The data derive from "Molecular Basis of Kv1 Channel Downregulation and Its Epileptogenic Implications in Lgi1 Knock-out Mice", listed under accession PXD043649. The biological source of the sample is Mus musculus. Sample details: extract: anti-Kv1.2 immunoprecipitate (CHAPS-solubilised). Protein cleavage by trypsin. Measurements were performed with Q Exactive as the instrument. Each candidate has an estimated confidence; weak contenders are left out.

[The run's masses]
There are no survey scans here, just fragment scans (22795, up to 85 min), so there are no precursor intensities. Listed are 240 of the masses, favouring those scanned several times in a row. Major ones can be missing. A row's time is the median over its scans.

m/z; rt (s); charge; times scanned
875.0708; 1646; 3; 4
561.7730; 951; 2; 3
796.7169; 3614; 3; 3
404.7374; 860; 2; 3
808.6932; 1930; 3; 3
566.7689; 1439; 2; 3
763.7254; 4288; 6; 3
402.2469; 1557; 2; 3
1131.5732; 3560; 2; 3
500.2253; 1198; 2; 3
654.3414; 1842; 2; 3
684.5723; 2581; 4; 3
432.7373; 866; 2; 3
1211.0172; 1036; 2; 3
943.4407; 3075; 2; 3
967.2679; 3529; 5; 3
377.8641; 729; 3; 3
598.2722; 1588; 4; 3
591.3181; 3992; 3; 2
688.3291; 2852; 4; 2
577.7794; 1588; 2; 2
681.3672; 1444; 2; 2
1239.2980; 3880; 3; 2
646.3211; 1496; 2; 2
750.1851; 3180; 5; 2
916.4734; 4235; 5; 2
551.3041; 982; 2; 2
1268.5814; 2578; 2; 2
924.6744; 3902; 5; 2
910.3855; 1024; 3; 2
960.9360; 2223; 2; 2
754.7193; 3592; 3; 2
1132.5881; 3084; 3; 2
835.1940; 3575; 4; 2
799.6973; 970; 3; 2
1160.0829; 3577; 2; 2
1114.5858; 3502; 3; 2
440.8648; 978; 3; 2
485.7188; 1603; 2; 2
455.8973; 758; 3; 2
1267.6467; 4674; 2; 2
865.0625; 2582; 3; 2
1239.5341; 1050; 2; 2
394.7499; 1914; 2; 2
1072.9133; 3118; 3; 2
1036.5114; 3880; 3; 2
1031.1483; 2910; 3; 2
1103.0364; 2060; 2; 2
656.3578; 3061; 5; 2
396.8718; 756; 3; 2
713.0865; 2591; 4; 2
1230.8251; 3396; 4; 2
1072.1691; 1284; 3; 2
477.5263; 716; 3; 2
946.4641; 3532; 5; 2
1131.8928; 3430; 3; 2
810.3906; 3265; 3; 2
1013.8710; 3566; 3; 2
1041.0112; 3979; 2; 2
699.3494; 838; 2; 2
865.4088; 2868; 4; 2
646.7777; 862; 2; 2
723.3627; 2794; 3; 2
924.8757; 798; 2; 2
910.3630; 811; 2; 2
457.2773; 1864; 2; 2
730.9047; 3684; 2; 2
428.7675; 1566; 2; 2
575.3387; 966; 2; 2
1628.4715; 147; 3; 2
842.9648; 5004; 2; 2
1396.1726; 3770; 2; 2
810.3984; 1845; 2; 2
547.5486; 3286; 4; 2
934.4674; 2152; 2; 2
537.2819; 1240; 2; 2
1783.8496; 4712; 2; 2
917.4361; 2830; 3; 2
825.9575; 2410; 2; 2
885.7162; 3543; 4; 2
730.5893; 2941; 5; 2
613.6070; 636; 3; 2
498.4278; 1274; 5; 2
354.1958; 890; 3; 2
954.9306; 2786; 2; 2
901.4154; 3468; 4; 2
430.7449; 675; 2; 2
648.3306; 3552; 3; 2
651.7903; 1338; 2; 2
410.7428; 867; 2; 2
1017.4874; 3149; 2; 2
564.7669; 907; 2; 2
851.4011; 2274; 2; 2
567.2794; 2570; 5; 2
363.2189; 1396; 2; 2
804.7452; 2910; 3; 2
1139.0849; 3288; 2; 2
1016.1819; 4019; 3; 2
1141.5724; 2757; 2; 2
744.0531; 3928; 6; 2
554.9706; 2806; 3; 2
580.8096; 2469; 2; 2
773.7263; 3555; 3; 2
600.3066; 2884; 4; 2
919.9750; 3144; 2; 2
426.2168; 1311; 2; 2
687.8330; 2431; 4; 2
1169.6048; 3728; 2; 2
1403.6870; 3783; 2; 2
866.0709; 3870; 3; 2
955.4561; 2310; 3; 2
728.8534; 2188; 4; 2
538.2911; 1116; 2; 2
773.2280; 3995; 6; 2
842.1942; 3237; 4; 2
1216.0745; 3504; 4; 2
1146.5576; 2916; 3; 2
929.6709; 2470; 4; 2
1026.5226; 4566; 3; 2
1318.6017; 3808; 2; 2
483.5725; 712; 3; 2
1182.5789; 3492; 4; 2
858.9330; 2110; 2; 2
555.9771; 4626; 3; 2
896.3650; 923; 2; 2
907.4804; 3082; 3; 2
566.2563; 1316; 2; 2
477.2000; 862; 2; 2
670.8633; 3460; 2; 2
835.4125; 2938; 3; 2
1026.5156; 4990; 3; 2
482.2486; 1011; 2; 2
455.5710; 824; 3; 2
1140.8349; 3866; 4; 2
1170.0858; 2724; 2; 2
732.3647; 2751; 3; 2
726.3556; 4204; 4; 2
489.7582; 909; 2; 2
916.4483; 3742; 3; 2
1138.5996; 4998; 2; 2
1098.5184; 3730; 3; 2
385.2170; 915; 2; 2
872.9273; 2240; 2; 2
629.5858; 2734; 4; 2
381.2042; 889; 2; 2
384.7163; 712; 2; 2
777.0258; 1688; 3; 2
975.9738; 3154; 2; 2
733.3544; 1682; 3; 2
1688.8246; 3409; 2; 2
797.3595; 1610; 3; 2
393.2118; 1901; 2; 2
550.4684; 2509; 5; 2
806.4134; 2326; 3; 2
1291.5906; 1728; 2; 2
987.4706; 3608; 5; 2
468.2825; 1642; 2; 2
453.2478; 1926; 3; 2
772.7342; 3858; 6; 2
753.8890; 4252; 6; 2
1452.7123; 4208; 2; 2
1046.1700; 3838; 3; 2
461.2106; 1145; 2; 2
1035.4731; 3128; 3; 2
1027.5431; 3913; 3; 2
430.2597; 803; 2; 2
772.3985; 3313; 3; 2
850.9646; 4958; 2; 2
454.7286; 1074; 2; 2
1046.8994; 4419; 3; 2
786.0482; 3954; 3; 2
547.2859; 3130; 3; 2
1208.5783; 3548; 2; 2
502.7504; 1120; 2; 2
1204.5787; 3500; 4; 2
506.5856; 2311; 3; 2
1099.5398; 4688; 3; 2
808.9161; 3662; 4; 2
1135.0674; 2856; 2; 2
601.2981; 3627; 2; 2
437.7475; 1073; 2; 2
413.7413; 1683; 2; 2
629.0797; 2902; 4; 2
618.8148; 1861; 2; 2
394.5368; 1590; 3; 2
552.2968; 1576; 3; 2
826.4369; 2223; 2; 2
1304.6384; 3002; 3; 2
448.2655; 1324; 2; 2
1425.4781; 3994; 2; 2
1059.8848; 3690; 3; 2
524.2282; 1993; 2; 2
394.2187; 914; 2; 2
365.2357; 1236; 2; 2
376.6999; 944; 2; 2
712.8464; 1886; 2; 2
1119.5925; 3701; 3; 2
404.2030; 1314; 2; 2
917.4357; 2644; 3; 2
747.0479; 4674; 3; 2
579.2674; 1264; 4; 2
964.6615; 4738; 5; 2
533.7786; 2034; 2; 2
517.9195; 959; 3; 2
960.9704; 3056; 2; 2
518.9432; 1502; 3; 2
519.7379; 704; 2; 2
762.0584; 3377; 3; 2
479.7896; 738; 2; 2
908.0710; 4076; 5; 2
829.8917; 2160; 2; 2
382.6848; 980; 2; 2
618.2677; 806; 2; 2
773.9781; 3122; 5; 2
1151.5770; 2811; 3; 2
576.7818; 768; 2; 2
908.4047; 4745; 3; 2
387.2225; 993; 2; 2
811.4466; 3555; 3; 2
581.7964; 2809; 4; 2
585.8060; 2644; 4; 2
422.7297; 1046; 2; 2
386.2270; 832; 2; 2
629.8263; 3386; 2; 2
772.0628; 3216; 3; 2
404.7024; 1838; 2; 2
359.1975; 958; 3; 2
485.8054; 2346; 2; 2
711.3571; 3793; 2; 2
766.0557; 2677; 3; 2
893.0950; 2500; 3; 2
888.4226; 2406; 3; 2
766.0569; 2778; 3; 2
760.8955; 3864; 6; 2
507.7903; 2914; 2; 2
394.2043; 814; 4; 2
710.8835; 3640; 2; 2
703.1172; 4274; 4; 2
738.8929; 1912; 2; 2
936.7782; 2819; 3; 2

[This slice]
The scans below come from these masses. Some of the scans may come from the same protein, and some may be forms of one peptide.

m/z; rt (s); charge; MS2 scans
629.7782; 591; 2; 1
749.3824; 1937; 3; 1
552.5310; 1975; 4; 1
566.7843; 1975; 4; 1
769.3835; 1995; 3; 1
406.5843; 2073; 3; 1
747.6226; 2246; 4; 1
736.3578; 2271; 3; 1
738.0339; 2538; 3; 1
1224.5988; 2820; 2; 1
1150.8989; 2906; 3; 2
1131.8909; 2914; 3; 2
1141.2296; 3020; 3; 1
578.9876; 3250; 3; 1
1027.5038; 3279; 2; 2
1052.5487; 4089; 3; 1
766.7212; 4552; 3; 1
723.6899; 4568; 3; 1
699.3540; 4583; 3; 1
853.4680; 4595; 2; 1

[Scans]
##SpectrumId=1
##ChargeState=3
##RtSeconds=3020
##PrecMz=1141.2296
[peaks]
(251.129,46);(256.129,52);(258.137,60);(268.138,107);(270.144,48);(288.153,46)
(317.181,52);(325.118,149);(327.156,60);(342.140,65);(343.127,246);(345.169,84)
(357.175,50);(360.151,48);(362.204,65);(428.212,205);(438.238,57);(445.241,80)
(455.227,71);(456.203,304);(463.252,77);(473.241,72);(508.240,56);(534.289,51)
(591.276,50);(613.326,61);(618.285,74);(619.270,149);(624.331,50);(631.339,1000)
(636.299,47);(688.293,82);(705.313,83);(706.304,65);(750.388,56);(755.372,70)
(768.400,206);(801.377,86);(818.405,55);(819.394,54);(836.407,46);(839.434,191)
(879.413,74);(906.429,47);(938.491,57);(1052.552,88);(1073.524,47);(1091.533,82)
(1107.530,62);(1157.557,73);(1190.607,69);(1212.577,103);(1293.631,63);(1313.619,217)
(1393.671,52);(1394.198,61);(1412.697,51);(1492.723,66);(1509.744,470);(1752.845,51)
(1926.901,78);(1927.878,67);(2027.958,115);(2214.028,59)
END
Suggested sequence: QSSGLYSLSSVVSVTSSS(+27.99)QPVTC(+57.02)NVAHPATNTK [possible]; alternatively QSSGLYSLSSVVSVTSS(+27.99)SQPVTC(+57.02)NVAHPATNTK [unlikely]; alternatively QSSGLYSLSSVVSVTS(+27.99)SSQPVTC(+57.02)NVAHPATNTK [unlikely]
Same sequence; the site is what is uncertain.
Interpreted peaks (first sequence):
mz,ion
631.339,y6
1509.744,y14
456.203,b5-NH3
343.127,b4-NH3
1313.619,y12
768.400,y7
839.434,y8
619.270,b6-NH3
2027.958,y19
1212.577,y11
1052.552,y10
705.313,b7-H2O
1091.533,b11-H2O
445.241,y4-H2O
1926.901,y18
463.252,y4
618.285,b6-H2O
473.241,b5
455.227,b5-H2O
755.372,y14^2
1190.607,b12-H2O
1492.723,y14-NH3
362.204,y3
342.140,b4-H2O
706.304,b7-NH3
1293.631,y25^2
1107.530,y21^2
613.326,y6-H2O
2214.028,y21
938.491,y9
750.388,y7-H2O
818.405,b8-H2O
819.394,y15^2
1393.671,y27^2
1412.697,y13
534.289,y5
1752.845,y16
360.151,b4
270.144,int. PAT
636.299,b6
906.429,b9-NH3
836.407,b8

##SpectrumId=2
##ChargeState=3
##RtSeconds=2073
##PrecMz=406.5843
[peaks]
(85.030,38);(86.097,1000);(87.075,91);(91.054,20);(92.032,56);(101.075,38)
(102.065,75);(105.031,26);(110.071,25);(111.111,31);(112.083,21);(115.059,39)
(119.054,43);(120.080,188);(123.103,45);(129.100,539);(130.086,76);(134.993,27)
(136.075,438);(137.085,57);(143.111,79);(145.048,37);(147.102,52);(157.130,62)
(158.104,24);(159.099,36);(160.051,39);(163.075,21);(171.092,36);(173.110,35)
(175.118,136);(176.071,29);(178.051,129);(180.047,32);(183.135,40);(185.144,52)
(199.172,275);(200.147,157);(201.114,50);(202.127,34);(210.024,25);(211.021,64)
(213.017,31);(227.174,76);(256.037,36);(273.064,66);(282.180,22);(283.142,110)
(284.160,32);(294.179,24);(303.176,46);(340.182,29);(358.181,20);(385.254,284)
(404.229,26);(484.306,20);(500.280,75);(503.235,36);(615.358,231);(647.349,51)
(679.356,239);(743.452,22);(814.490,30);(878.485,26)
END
Suggested sequence: ILIAKPIM(+15.99)FR [confident]
From: Ras GTPase-activating protein-binding protein 2 (G3bp2, P97379)
Interpreted peaks:
mz,ion
86.097,imm. L/I
385.254,parent-CH4SO^3
679.356,y5
615.358,y5-CH4SO
120.080,imm. F
175.118,y1
283.142,y4-NH3^2
227.174,b2
814.490,y7-CH4SO
340.182,y5^2
878.485,y7
404.229,y6^2
743.452,y6-CH4SO

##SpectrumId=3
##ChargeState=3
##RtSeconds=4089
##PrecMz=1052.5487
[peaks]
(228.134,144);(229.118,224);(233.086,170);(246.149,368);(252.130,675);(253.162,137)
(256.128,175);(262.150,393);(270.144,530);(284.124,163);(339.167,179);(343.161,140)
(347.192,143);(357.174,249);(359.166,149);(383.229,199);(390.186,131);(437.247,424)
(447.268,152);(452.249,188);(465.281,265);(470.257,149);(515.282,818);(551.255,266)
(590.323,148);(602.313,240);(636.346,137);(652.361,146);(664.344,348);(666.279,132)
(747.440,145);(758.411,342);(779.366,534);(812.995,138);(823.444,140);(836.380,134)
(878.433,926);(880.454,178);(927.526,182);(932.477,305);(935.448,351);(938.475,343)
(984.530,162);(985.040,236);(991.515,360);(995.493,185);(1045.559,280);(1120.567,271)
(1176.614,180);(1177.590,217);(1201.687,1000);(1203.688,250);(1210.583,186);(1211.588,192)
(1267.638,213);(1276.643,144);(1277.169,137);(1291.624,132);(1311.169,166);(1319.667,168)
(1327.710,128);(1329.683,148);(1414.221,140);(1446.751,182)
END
Suggested sequence: none found

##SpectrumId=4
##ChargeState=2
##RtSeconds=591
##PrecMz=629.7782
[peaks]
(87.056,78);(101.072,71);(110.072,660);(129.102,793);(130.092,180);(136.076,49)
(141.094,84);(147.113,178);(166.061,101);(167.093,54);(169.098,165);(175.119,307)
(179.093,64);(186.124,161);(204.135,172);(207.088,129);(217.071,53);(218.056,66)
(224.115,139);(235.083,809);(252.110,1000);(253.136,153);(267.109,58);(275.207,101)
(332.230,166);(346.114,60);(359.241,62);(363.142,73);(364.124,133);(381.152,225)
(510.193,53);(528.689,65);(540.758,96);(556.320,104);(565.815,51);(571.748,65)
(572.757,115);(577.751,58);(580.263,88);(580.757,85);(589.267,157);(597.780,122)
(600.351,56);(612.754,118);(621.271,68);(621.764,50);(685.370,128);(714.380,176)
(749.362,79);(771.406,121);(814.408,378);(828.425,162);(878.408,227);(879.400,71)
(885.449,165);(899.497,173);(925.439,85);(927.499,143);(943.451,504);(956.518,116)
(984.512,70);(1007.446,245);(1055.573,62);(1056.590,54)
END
Suggested sequence: NHEEEM(+15.99)NALR [confident]
From: Keratin, type I cytoskeletal 14 (KRT14, P02533, Homo sapiens) (or a close relative), a common contaminant
Interpreted peaks:
mz,ion
252.110,b2
235.083,b2-NH3
110.072,imm. H
943.451,y8-CH4SO
814.408,y7-CH4SO
175.119,y1
1007.446,y8
878.408,y7
381.152,b3
224.115,a2
364.124,b3-NH3
597.780,parent-CH4SO^2
572.757,y9^2
556.320,y5-CH4SO
540.758,y9-CH4SO^2
749.362,y6
87.056,a1
363.142,b3-H2O
621.271,parent-NH3^2
359.241,y3
267.109,int. HE
510.193,b4

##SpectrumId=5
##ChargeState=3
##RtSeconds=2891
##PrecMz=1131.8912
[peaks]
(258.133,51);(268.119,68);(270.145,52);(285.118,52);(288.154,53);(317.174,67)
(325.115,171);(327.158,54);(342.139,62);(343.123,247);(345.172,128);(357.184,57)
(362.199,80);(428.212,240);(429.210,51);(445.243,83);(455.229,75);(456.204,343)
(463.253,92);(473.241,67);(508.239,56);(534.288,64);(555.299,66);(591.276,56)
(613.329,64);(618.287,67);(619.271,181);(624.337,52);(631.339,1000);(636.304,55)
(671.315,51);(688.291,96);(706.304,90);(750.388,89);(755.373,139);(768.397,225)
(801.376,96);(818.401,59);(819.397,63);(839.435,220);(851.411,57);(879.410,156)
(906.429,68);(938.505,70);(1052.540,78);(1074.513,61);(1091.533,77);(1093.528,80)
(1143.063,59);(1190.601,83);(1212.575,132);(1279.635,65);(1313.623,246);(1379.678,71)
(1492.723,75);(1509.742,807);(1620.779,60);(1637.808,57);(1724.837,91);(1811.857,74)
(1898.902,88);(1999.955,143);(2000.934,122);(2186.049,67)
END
Suggested sequence: QSSGLYSLSSVVSVTSSSQPVTC(+57.02)NVAHPATNTK [confident]
Interpreted peaks:
mz,ion
631.339,y6
1509.742,y14
456.204,b5-NH3
343.123,b4-NH3
1313.623,y12
768.397,y7
839.435,y8
619.271,b6-NH3
1999.955,y19
755.373,y14^2
1212.575,y11
345.172,y3-NH3
463.253,y4
1724.837,y16
706.304,b7-NH3
750.388,y7-H2O
1898.902,y18
445.243,y4-H2O
1190.601,b12-H2O
1093.528,y21^2
362.199,y3
1052.540,y10
1091.533,b11-H2O
455.229,b5-H2O
1492.723,y14-NH3
1811.857,y17
1379.678,y27^2
938.505,y9
906.429,y17^2
2186.049,y21
618.287,b6-H2O
473.241,b5
1279.635,y25^2
613.329,y6-H2O
534.288,y5
819.397,y15^2
342.139,b4-H2O
1620.779,y15-NH3
818.401,b8-H2O
1143.063,y22^2
1637.808,y15
636.304,b6
288.154,int. SLS
270.145,int. PAT
285.118,b3-H2O
671.315,int. PVTC(+57.02)NV

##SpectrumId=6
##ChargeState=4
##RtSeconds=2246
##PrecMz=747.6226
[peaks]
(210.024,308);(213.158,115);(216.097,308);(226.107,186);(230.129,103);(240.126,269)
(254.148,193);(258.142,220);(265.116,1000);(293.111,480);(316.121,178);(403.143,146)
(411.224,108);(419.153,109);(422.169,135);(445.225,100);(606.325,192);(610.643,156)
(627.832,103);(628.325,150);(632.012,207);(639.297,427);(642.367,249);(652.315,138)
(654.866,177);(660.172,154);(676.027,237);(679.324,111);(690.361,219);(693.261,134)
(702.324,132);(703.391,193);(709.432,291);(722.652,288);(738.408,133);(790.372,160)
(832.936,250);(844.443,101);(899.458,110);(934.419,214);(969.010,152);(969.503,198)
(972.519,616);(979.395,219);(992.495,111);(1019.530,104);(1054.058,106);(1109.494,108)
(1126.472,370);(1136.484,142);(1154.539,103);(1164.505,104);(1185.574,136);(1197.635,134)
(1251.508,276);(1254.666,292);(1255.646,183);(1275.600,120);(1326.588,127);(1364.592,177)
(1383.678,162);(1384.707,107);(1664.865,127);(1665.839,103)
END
Suggested sequence: YEGSISDEAVSGKPAIEGPQPHVYTISR [probable]
From: NMDA receptor synaptonuclear signaling and neuronal migration factor (Nsmf, Q99NF2)
Interpreted peaks:
mz,ion
265.116,a2
972.519,y8
293.111,b2
832.936,y15^2
258.142,int. GSI
969.010,y18^2
403.143,int. SDEA
1197.635,y10
738.408,y6
1664.865,y15
419.153,b4-H2O
411.224,int. PAIE
1054.058,y20^2
230.129,y4-NH3^2
627.832,y11^2

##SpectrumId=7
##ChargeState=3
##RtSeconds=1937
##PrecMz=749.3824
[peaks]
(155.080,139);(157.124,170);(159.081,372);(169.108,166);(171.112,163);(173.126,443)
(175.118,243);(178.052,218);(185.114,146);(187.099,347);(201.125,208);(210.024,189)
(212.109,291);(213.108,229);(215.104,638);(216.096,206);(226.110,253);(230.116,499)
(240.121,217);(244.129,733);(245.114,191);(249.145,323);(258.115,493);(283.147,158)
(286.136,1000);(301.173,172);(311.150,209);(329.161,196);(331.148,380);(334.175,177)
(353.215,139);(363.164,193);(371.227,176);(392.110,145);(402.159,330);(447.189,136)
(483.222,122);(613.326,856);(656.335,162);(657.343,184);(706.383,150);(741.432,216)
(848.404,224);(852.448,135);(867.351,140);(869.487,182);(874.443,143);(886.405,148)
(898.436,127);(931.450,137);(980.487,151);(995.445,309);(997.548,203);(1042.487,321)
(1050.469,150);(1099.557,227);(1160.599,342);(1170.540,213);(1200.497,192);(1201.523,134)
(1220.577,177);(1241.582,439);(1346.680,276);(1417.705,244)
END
Suggested sequence: ASQDVGTAVAWYQQKPGQSPK [probable]
From: Immunoglobulin kappa variable 6-23 (Igkv6-23, A0A140T8N5)
Interpreted peaks:
mz,ion
613.326,y6
1160.599,y10
402.159,b4
1346.680,y11
1417.705,y12
741.432,y7
997.548,y9
869.487,y8
980.487,y18^2
852.448,y8-NH3
483.222,b5-H2O

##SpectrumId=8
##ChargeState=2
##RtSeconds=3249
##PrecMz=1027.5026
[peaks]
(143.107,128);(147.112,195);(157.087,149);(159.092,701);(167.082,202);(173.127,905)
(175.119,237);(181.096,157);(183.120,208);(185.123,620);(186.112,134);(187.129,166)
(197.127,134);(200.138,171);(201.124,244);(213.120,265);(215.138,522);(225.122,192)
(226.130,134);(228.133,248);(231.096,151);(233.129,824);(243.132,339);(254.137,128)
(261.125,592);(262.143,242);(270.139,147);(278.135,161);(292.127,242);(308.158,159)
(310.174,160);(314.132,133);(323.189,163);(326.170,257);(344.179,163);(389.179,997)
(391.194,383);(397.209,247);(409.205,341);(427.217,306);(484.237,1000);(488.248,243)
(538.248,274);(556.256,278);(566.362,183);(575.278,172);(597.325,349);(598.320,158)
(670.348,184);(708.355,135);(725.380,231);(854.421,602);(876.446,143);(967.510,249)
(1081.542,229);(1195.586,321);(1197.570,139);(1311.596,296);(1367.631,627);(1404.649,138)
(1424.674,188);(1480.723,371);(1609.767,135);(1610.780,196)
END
Suggested sequence: ELTTEID(+57.02)NNIEQISSYK [probable]
From: Keratin, type I cytoskeletal 10 (KRT10, P13645, Homo sapiens) (or a close relative), a common contaminant
Interpreted peaks:
mz,ion
484.237,y4
1367.631,y11
854.421,y7
215.138,a2
1480.723,y12
597.325,y5
243.132,b2
1195.586,y10
427.217,b4-H2O
1311.596,b11-H2O
556.256,b5-H2O
326.170,b3-H2O
967.510,y8
397.209,y3
725.380,y6
1081.542,y9
1610.780,y13 M+1
147.112,y1
225.122,b2-H2O
344.179,b3
310.174,y2
708.355,y6-NH3
1609.767,y13

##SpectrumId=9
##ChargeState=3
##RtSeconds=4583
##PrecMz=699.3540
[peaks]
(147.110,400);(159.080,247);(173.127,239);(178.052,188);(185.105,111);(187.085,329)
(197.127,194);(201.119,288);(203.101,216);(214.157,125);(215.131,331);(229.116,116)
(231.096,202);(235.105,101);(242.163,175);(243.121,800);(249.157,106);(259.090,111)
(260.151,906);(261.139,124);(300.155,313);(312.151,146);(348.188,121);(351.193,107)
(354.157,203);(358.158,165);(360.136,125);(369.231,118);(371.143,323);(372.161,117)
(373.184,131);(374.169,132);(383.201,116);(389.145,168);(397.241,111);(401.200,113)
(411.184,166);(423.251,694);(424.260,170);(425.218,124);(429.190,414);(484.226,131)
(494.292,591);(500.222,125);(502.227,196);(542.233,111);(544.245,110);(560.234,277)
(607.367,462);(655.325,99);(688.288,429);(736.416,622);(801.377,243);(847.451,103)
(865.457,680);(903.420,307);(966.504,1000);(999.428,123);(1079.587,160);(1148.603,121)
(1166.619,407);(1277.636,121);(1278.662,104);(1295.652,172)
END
Suggested sequence: ADLEMQIESLTEELAYLK [confident]
From: Keratin, type I cytoskeletal 10 (KRT10, P13645, Homo sapiens) (or a close relative), a common contaminant
Interpreted peaks:
mz,ion
966.504,y8
423.251,y3
865.457,y7
736.416,y6
494.292,y4
688.288,b6
429.190,b4
1166.619,y10
147.110,y1
300.155,b3
560.234,b5
801.377,b7
502.227,int. LEMQ
1295.652,y11
389.145,int. EMQ
411.184,b4-H2O
358.158,int. DLE
1079.587,y9
374.169,int. LEM
373.184,int. MQI
360.136,int. TEE
999.428,b9-H2O
1148.603,y10-H2O
348.188,int. LAY
401.200,a4
847.451,y7-H2O

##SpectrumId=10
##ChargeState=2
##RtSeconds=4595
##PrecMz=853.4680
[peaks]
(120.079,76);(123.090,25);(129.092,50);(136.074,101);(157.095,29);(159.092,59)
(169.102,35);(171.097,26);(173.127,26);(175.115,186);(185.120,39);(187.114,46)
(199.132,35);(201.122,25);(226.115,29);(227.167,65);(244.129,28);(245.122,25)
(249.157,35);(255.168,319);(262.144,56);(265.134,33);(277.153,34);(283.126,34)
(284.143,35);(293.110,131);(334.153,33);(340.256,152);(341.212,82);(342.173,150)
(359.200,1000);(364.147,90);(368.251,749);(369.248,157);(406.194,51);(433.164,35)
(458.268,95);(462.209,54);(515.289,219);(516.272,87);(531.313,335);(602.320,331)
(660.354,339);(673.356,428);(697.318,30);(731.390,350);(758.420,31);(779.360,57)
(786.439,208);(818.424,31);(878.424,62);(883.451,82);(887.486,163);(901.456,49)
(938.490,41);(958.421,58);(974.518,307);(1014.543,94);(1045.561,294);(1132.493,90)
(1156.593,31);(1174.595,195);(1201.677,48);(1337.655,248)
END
Suggested sequence: (+27.99)-LLIYSTSNLASGVPSR [probable]
From: Immunoglobulin kappa variable 4-80 (Igkv4-80, A0A075B5L7)
Interpreted peaks:
mz,ion
359.200,y3
368.251,b3
673.356,y7
531.313,b4
602.320,y6
255.168,b2
515.289,y5
786.439,y8
1174.595,b11-NH3
175.115,y1
340.256,a3
342.173,y3-NH3
136.074,imm. Y
458.268,y4
883.451,y9-NH3
249.157,int. IY-CO
277.153,int. IY
157.095,int. GV
245.122,y2-NH3

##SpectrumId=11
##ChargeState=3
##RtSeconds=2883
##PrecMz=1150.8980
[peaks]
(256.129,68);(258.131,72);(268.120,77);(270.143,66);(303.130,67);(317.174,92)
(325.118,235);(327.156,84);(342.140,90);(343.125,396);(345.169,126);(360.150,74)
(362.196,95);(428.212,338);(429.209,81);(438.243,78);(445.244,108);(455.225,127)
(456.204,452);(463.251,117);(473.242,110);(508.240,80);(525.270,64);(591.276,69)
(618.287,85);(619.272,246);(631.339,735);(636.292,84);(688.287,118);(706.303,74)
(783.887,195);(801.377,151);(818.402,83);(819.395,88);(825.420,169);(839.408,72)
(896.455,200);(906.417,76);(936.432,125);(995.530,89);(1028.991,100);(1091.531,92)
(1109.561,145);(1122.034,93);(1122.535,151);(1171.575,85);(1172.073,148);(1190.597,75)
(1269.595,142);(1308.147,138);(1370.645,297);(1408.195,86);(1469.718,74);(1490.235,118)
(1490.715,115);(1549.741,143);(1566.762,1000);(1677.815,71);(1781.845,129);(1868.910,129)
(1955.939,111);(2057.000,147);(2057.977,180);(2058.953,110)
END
Against scan 5, the neutral mass is about 57.02 Da heavier. The peaks in common include scan 5's b5, b6, y4 and y6. Moved by the same mass: that scan's y7 to 825.420, y8 to 896.455, y9 to 995.530, y11 to 1269.595, y12 to 1370.645.
Suggested sequence: QSSGLYSLSSVVSVTSSSQPVTC(+57.02)NVAH(+57.02)PATNTK [probable]
Interpreted peaks:
mz,ion
1566.762,y14
631.339,y6
456.204,b5-NH3
343.125,b4-NH3
1370.645,y12
619.272,b6-NH3
896.455,y8
783.887,y14^2
825.420,y7
1122.535,y21^2 M+1
1172.073,y22^2 M+1
2057.000,y19
1109.561,b11
1549.741,y14-NH3
1269.595,y11
1308.147,y25^2
1781.845,y16
1868.910,y17
455.225,b5-H2O
463.251,y4
1955.939,y18
473.242,b5
445.244,y4-H2O
1028.991,y19^2
1122.034,y21^2
1091.531,b11-H2O
342.140,b4-H2O
995.530,y9
819.395,b8-NH3
1408.195,y27^2
1171.575,y22^2
618.287,b6-H2O
636.292,b6
818.402,b8-H2O
906.417,b9-NH3
1190.597,b12-H2O
360.150,b4
706.303,b7-NH3
1469.718,y13
839.408,y15-NH3^2
1677.815,y15-NH3
303.130,b3
270.143,int. PAT

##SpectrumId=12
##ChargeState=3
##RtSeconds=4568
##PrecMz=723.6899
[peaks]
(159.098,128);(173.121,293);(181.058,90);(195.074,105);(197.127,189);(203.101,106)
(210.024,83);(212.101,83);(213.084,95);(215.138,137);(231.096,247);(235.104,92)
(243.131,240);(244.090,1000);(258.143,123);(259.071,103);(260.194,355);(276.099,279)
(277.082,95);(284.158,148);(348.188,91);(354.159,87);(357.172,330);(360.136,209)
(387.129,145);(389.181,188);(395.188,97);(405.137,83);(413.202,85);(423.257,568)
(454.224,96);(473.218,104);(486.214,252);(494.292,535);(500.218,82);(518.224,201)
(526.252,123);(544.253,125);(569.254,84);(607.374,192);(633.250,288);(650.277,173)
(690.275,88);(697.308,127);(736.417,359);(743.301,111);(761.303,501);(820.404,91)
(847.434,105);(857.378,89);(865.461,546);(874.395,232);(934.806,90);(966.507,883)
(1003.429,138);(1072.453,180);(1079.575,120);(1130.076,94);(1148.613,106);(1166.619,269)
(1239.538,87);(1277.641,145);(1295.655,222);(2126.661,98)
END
Suggested sequence: (+57.02)-ADLEM(+15.99)QIESLTEELAYLK [possible]; alternatively AD(+57.02)LEM(+15.99)QIESLTEELAYLK [unlikely]
Same sequence; the site is what is uncertain.
From: Keratin, type I cytoskeletal 10 (KRT10, P13645, Homo sapiens) (or a close relative), a common contaminant, if the peptide is right
Interpreted peaks (first sequence):
mz,ion
244.090,b2
966.507,y8
423.257,y3
865.461,y7
494.292,y4
761.303,b6
736.417,y6
260.194,y2
357.172,b3
633.250,b5
276.099,int. M(+15.99)Q
1166.619,y10
486.214,b4
231.096,int. TE
243.131,int. LE
874.395,b7
1295.655,y11
360.136,int. TEE
518.224,int. LEM(+15.99)Q
607.374,y5
197.127,int. LT-H2O
389.181,int. M(+15.99)QI
1072.453,b9-H2O
1277.641,y11-H2O
387.129,int. EM(+15.99)Q-H2O
1003.429,b8
215.138,int. LT
697.308,b6-CH4SO
1079.575,y9
743.301,b6-H2O
203.101,int. TE-CO
1148.613,y10-H2O
473.218,int. LTEE
259.071,int. EM(+15.99)-H2O
213.084,int. TE-H2O
277.082,int. EM(+15.99)
235.104,int. AY
348.188,int. LAY
569.254,b5-CH4SO
405.137,int. EM(+15.99)Q

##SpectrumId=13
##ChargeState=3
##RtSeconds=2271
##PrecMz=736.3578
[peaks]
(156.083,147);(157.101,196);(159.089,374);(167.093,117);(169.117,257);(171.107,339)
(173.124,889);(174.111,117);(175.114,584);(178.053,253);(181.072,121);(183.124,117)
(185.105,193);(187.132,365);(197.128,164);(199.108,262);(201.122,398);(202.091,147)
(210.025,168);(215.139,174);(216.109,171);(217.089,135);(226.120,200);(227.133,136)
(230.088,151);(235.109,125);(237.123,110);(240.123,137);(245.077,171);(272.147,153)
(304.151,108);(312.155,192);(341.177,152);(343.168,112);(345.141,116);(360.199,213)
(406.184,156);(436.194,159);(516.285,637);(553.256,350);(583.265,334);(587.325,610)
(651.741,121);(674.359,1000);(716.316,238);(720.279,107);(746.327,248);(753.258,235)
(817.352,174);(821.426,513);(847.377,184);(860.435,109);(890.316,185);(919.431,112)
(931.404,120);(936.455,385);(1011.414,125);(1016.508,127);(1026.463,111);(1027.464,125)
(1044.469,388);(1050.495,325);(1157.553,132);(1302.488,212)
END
Suggested sequence: LTGFH(+57.02)ETSNINDFSAGVANR [unlikely]; alternatively LTGFHE(+57.02)TSNINDFSAGVANR [unlikely]
Same sequence; the site is what is uncertain.
From: Glutamine synthetase (Glul, P15105), if the peptide is right
Interpreted peaks (first sequence):
mz,ion
674.359,y7
516.285,y5
587.325,y6
821.426,y8
1044.469,b9
936.455,y9
1050.495,y10
360.199,y3
215.139,b2
197.128,b2-H2O
1157.553,b10
1027.464,b9-H2O M+1
343.168,y3-NH3
919.431,y9-NH3
1026.463,b9-H2O

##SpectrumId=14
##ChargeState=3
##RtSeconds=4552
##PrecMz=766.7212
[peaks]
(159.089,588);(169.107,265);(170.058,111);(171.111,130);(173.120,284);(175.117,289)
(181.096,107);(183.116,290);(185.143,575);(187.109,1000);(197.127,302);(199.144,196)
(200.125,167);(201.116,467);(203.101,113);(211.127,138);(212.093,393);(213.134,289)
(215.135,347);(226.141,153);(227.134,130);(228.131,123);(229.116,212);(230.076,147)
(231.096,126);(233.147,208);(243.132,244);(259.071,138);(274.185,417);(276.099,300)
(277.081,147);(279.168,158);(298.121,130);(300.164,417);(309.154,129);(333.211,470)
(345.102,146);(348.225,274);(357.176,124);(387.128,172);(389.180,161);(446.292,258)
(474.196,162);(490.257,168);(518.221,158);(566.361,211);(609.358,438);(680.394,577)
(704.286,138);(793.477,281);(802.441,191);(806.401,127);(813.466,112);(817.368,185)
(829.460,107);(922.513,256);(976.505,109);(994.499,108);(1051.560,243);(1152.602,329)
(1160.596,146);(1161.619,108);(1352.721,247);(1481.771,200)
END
Suggested sequence: ADLEM(+15.99)QIESLTEELAYLK(+58.01)K [possible]; alternatively ADLEM(+15.99)QIESLTEELAYLKK(+58.01) [unlikely]
Same sequence; the site is what is uncertain.
From: Keratin, type I cytoskeletal 10 (KRT10, P13645, Homo sapiens) (or a close relative), a common contaminant, if the peptide is right
Interpreted peaks (first sequence):
mz,ion
680.394,y5
333.211,y2
609.358,y4
215.135,y3-NH3^2
1152.602,y9
793.477,y6
446.292,y3
922.513,y7
1352.721,y11
1051.560,y8
1481.771,y12
817.368,b7
389.180,int. M(+15.99)QI
518.221,int. LEM(+15.99)Q
704.286,b6

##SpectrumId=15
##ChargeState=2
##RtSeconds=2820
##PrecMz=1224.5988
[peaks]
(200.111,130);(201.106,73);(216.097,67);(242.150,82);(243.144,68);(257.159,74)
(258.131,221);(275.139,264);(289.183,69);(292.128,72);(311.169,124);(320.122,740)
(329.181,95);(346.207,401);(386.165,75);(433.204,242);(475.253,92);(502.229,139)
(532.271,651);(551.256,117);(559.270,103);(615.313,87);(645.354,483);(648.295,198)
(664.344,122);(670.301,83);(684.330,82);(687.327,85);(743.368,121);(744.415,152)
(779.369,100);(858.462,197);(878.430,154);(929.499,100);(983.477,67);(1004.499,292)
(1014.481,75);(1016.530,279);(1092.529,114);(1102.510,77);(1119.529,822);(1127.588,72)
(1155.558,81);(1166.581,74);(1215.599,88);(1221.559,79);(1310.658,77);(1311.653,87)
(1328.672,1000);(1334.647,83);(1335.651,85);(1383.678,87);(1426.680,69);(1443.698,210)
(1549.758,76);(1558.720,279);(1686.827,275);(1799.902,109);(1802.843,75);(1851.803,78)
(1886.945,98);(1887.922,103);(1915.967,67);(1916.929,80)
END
Suggested sequence: QYLQLDPQTQDLMLNENLDR via the M+1 peak [unlikely]; alternatively LEIHYSNFQNLPGIRDTSGMR [unlikely]
More than one peptide fits the precursor and some of the fragments.
From: Protocadherin beta 13 (Pcdhb13, Q91Y06), if the peptide is right
Interpreted peaks (first sequence):
mz,ion
1004.499,y8
1686.827,y14
1443.698,b12
743.368,b6-H2O
1215.599,b10
292.128,b2
1426.680,b12-NH3

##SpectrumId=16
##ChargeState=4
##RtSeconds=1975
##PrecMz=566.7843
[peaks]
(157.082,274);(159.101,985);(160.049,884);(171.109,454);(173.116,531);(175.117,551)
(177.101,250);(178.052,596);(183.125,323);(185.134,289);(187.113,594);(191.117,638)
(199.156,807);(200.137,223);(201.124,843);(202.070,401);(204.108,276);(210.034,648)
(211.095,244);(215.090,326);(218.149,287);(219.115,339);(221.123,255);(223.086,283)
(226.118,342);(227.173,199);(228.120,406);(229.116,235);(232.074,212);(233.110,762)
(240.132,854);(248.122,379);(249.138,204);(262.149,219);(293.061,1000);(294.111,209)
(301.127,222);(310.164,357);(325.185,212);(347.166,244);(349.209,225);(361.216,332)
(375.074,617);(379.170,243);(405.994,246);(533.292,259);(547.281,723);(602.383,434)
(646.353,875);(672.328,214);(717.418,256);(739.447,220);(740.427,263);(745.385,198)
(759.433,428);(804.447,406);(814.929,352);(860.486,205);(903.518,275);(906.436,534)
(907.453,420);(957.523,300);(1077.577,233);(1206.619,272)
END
Suggested sequence: GSLFAC(+57.02)SVVHEGLHNH(+57.02)LTTK [unlikely]; alternatively GSLFAC(+57.02)SVVHEGLH(+57.02)NHLTTK [unlikely]
Same sequence; the site is what is uncertain.
From: Ig-like domain-containing protein (Q9D8L4), if the peptide is right
Interpreted peaks (first sequence):
mz,ion
240.132,b3-H2O
814.929,y14^2
1206.619,y10
1077.577,y9
349.209,y3

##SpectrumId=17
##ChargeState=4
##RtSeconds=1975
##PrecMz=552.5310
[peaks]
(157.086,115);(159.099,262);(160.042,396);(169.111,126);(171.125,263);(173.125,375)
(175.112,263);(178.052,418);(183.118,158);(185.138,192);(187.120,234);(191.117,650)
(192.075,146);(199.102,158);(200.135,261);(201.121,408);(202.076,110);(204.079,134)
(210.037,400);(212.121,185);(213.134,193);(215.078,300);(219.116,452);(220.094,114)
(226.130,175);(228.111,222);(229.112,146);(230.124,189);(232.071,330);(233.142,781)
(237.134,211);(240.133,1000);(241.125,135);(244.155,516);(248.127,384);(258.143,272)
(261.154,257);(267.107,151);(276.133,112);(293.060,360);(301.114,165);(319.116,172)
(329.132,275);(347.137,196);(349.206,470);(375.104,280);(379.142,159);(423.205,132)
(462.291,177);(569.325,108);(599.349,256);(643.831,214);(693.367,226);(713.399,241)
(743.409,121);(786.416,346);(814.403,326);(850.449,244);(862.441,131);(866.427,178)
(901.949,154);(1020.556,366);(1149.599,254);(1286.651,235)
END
Suggested sequence: GSLFAC(+57.02)SVVHEGLHNHLTTK [confident]
From: Ig-like domain-containing protein (Q9D8L4)
Interpreted peaks:
mz,ion
240.133,b3-H2O
349.206,y3
1020.556,y9
786.416,y14^2
258.143,b3
599.349,y5
1149.599,y10
850.449,y7
713.399,y6
1286.651,y11
693.367,y12^2
643.831,y11^2
347.137,int. C(+57.02)SV
866.427,y15^2
462.291,y4
379.142,int. FAC(+57.02)
901.949,y16^2

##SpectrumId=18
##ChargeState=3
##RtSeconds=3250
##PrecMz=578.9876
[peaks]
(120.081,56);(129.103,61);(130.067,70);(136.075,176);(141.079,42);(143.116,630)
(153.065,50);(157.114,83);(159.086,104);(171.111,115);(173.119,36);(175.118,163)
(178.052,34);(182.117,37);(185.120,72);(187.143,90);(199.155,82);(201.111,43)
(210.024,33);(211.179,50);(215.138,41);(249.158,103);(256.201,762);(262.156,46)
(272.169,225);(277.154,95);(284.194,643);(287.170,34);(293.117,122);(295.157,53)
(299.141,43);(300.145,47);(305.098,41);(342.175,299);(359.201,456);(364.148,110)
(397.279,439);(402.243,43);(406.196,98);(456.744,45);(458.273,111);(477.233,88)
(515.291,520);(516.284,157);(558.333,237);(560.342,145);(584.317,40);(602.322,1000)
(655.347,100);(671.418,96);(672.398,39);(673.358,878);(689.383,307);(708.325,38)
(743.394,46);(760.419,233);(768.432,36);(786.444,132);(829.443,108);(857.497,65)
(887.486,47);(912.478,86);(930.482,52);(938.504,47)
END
Against scan 10, this peptide measures about 29.02 Da heavier. Shared peaks include scan 10's y1, y3, y4, y5, y6, y7 and y8. Moved by the same mass: that scan's b2 to 284.194, b3 to 397.279, b4 to 560.342.
Suggested sequence: (+57.02)-LLIYSTSNLASGVPSR [probable]
From: Immunoglobulin kappa variable 4-80 (Igkv4-80, A0A075B5L7)
Interpreted peaks:
mz,ion
602.322,y6
673.358,y7
256.201,a2
284.194,b2
143.116,a1
515.291,y5
359.201,y3
397.279,b3
342.175,y3-NH3
136.075,imm. Y
175.118,y1
560.342,b4
786.444,y8
171.111,b1
458.273,y4
249.158,int. IY-CO
655.347,y7-H2O
277.154,int. IY
584.317,y6-H2O
768.432,y8-H2O

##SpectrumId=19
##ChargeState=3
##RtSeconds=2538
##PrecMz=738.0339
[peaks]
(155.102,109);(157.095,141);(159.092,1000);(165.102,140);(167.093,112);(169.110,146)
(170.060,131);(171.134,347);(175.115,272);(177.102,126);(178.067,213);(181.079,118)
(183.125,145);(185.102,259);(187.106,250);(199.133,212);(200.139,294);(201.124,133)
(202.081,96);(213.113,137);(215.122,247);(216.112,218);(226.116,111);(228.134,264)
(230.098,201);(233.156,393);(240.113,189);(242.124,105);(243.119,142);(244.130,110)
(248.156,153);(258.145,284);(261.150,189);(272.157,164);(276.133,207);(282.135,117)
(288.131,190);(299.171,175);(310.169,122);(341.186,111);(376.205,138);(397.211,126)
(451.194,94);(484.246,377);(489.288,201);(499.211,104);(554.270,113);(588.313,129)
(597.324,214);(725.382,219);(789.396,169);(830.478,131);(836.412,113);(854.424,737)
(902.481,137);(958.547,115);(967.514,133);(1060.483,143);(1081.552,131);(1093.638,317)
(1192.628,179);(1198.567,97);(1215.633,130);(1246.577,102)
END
Relative to scan 8, the neutral mass is about 158.09 Da heavier. Recurring here: scan 8's y3, y4, y5, y6, y7, y8 and y9.
Suggested sequence: SKELTTEIDNNIEQISSYK [confident]
From: Keratin, type I cytoskeletal 10 (KRT10, P13645, Homo sapiens) (or a close relative), a common contaminant
Interpreted peaks:
mz,ion
854.424,y7
484.246,y4
725.382,y6
597.324,y5
299.171,y5^2
789.396,b7
902.481,b8
967.514,y8
1081.552,y9
397.211,y3
836.412,y7-H2O

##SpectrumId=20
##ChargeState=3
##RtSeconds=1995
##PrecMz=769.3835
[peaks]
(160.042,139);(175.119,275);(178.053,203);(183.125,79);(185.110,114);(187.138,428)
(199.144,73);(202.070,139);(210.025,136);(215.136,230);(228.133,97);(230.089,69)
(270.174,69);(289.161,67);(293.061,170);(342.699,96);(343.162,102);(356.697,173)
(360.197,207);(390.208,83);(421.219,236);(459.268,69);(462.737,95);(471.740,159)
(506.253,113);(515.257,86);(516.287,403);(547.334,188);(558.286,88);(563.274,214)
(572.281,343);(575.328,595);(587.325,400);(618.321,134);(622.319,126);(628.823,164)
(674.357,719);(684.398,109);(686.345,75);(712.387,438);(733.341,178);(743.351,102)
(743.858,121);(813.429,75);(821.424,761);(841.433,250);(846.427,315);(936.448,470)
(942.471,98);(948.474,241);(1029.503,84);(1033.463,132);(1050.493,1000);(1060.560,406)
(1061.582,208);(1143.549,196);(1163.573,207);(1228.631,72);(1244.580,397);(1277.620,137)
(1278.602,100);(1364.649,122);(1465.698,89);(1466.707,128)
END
Suggested sequence: RLTGFHETSNINDFSAGVANR [confident]
From: Glutamine synthetase (Glul, P15105)
Interpreted peaks:
mz,ion
1050.493,y10
821.424,y8
674.357,y7
575.328,b5
936.448,y9
712.387,b6
516.287,y5
587.325,y6
572.281,b10^2
175.119,y1
841.433,b7
421.219,b7^2
215.136,int. LT
563.274,b10-H2O^2
1163.573,y11
360.197,y3
1143.549,b10
547.334,a5
356.697,b6^2
628.823,b11^2
471.740,b8^2
1277.620,y12
1033.463,y10-NH3
1466.707,y14 M+1
1364.649,y13
743.858,b13^2 M+1
506.253,b9-H2O^2
343.162,int. IND
743.351,b13^2
942.471,b8
228.133,int. NI
462.737,b8-H2O^2
1465.698,y14
515.257,b9^2
1029.503,b9
813.429,a7
459.268,y4
289.161,y2

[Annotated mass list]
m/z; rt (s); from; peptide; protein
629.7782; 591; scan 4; NHEEEM(+15.99)NALR; KRT14 of Homo sapiens (or a close relative), a contaminant
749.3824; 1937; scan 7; ASQDVGTAVAWYQQKPGQSPK; Igkv6-23
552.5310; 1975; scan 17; GSLFAC(+57.02)SVVHEGLHNHLTTK; Ig-like domain-containing protein (Q9D8L4)
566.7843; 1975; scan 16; GSLFAC(+57.02)SVVHEGLHNH(+57.02)LTTK (only a guess); Ig-like domain-containing protein (Q9D8L4), if the peptide is right
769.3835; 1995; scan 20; RLTGFHETSNINDFSAGVANR; Glul
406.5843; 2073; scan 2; ILIAKPIM(+15.99)FR; G3bp2
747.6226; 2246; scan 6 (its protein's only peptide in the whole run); YEGSISDEAVSGKPAIEGPQPHVYTISR; Nsmf (rests on one peptide)
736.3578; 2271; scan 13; LTGFH(+57.02)ETSNINDFSAGVANR (only a guess); Glul, if the peptide is right
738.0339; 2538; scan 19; SKELTTEIDNNIEQISSYK; KRT10 of Homo sapiens (or a close relative), a contaminant
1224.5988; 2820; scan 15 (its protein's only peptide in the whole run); QYLQLDPQTQDLMLNENLDR via the M+1 peak (only a guess); Pcdhb13, if the peptide is right (rests on one peptide)
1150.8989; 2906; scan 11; QSSGLYSLSSVVSVTSSSQPVTC(+57.02)NVAH(+57.02)PATNTK; -
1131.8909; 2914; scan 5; QSSGLYSLSSVVSVTSSSQPVTC(+57.02)NVAHPATNTK; -
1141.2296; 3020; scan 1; QSSGLYSLSSVVSVTSSS(+27.99)QPVTC(+57.02)NVAHPATNTK (site uncertain); -
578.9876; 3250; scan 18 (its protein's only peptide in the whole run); (+57.02)-LLIYSTSNLASGVPSR; Igkv4-80 (rests on one peptide)
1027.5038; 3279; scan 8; ELTTEID(+57.02)NNIEQISSYK; KRT10 of Homo sapiens (or a close relative), a contaminant
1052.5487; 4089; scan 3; unknown; -
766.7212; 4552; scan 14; ADLEM(+15.99)QIESLTEELAYLK(+58.01)K (uncertain); KRT10 of Homo sapiens (or a close relative), a contaminant, if the peptide is right
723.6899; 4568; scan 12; (+57.02)-ADLEM(+15.99)QIESLTEELAYLK (only a guess); KRT10 of Homo sapiens (or a close relative), a contaminant, if the peptide is right
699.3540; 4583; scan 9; ADLEMQIESLTEELAYLK; KRT10 of Homo sapiens (or a close relative), a contaminant
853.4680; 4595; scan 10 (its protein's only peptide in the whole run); (+27.99)-LLIYSTSNLASGVPSR; Igkv4-80 (rests on one peptide)

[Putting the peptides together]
- Scans 8, 9 and 19: 3 peptides of Keratin, type I cytoskeletal 10 (KRT10, P13645, Homo sapiens), a common contaminant. These scans cover residues 267-284 and 344-362 of its 584 residues. Scans 12 and 14 may belong here too.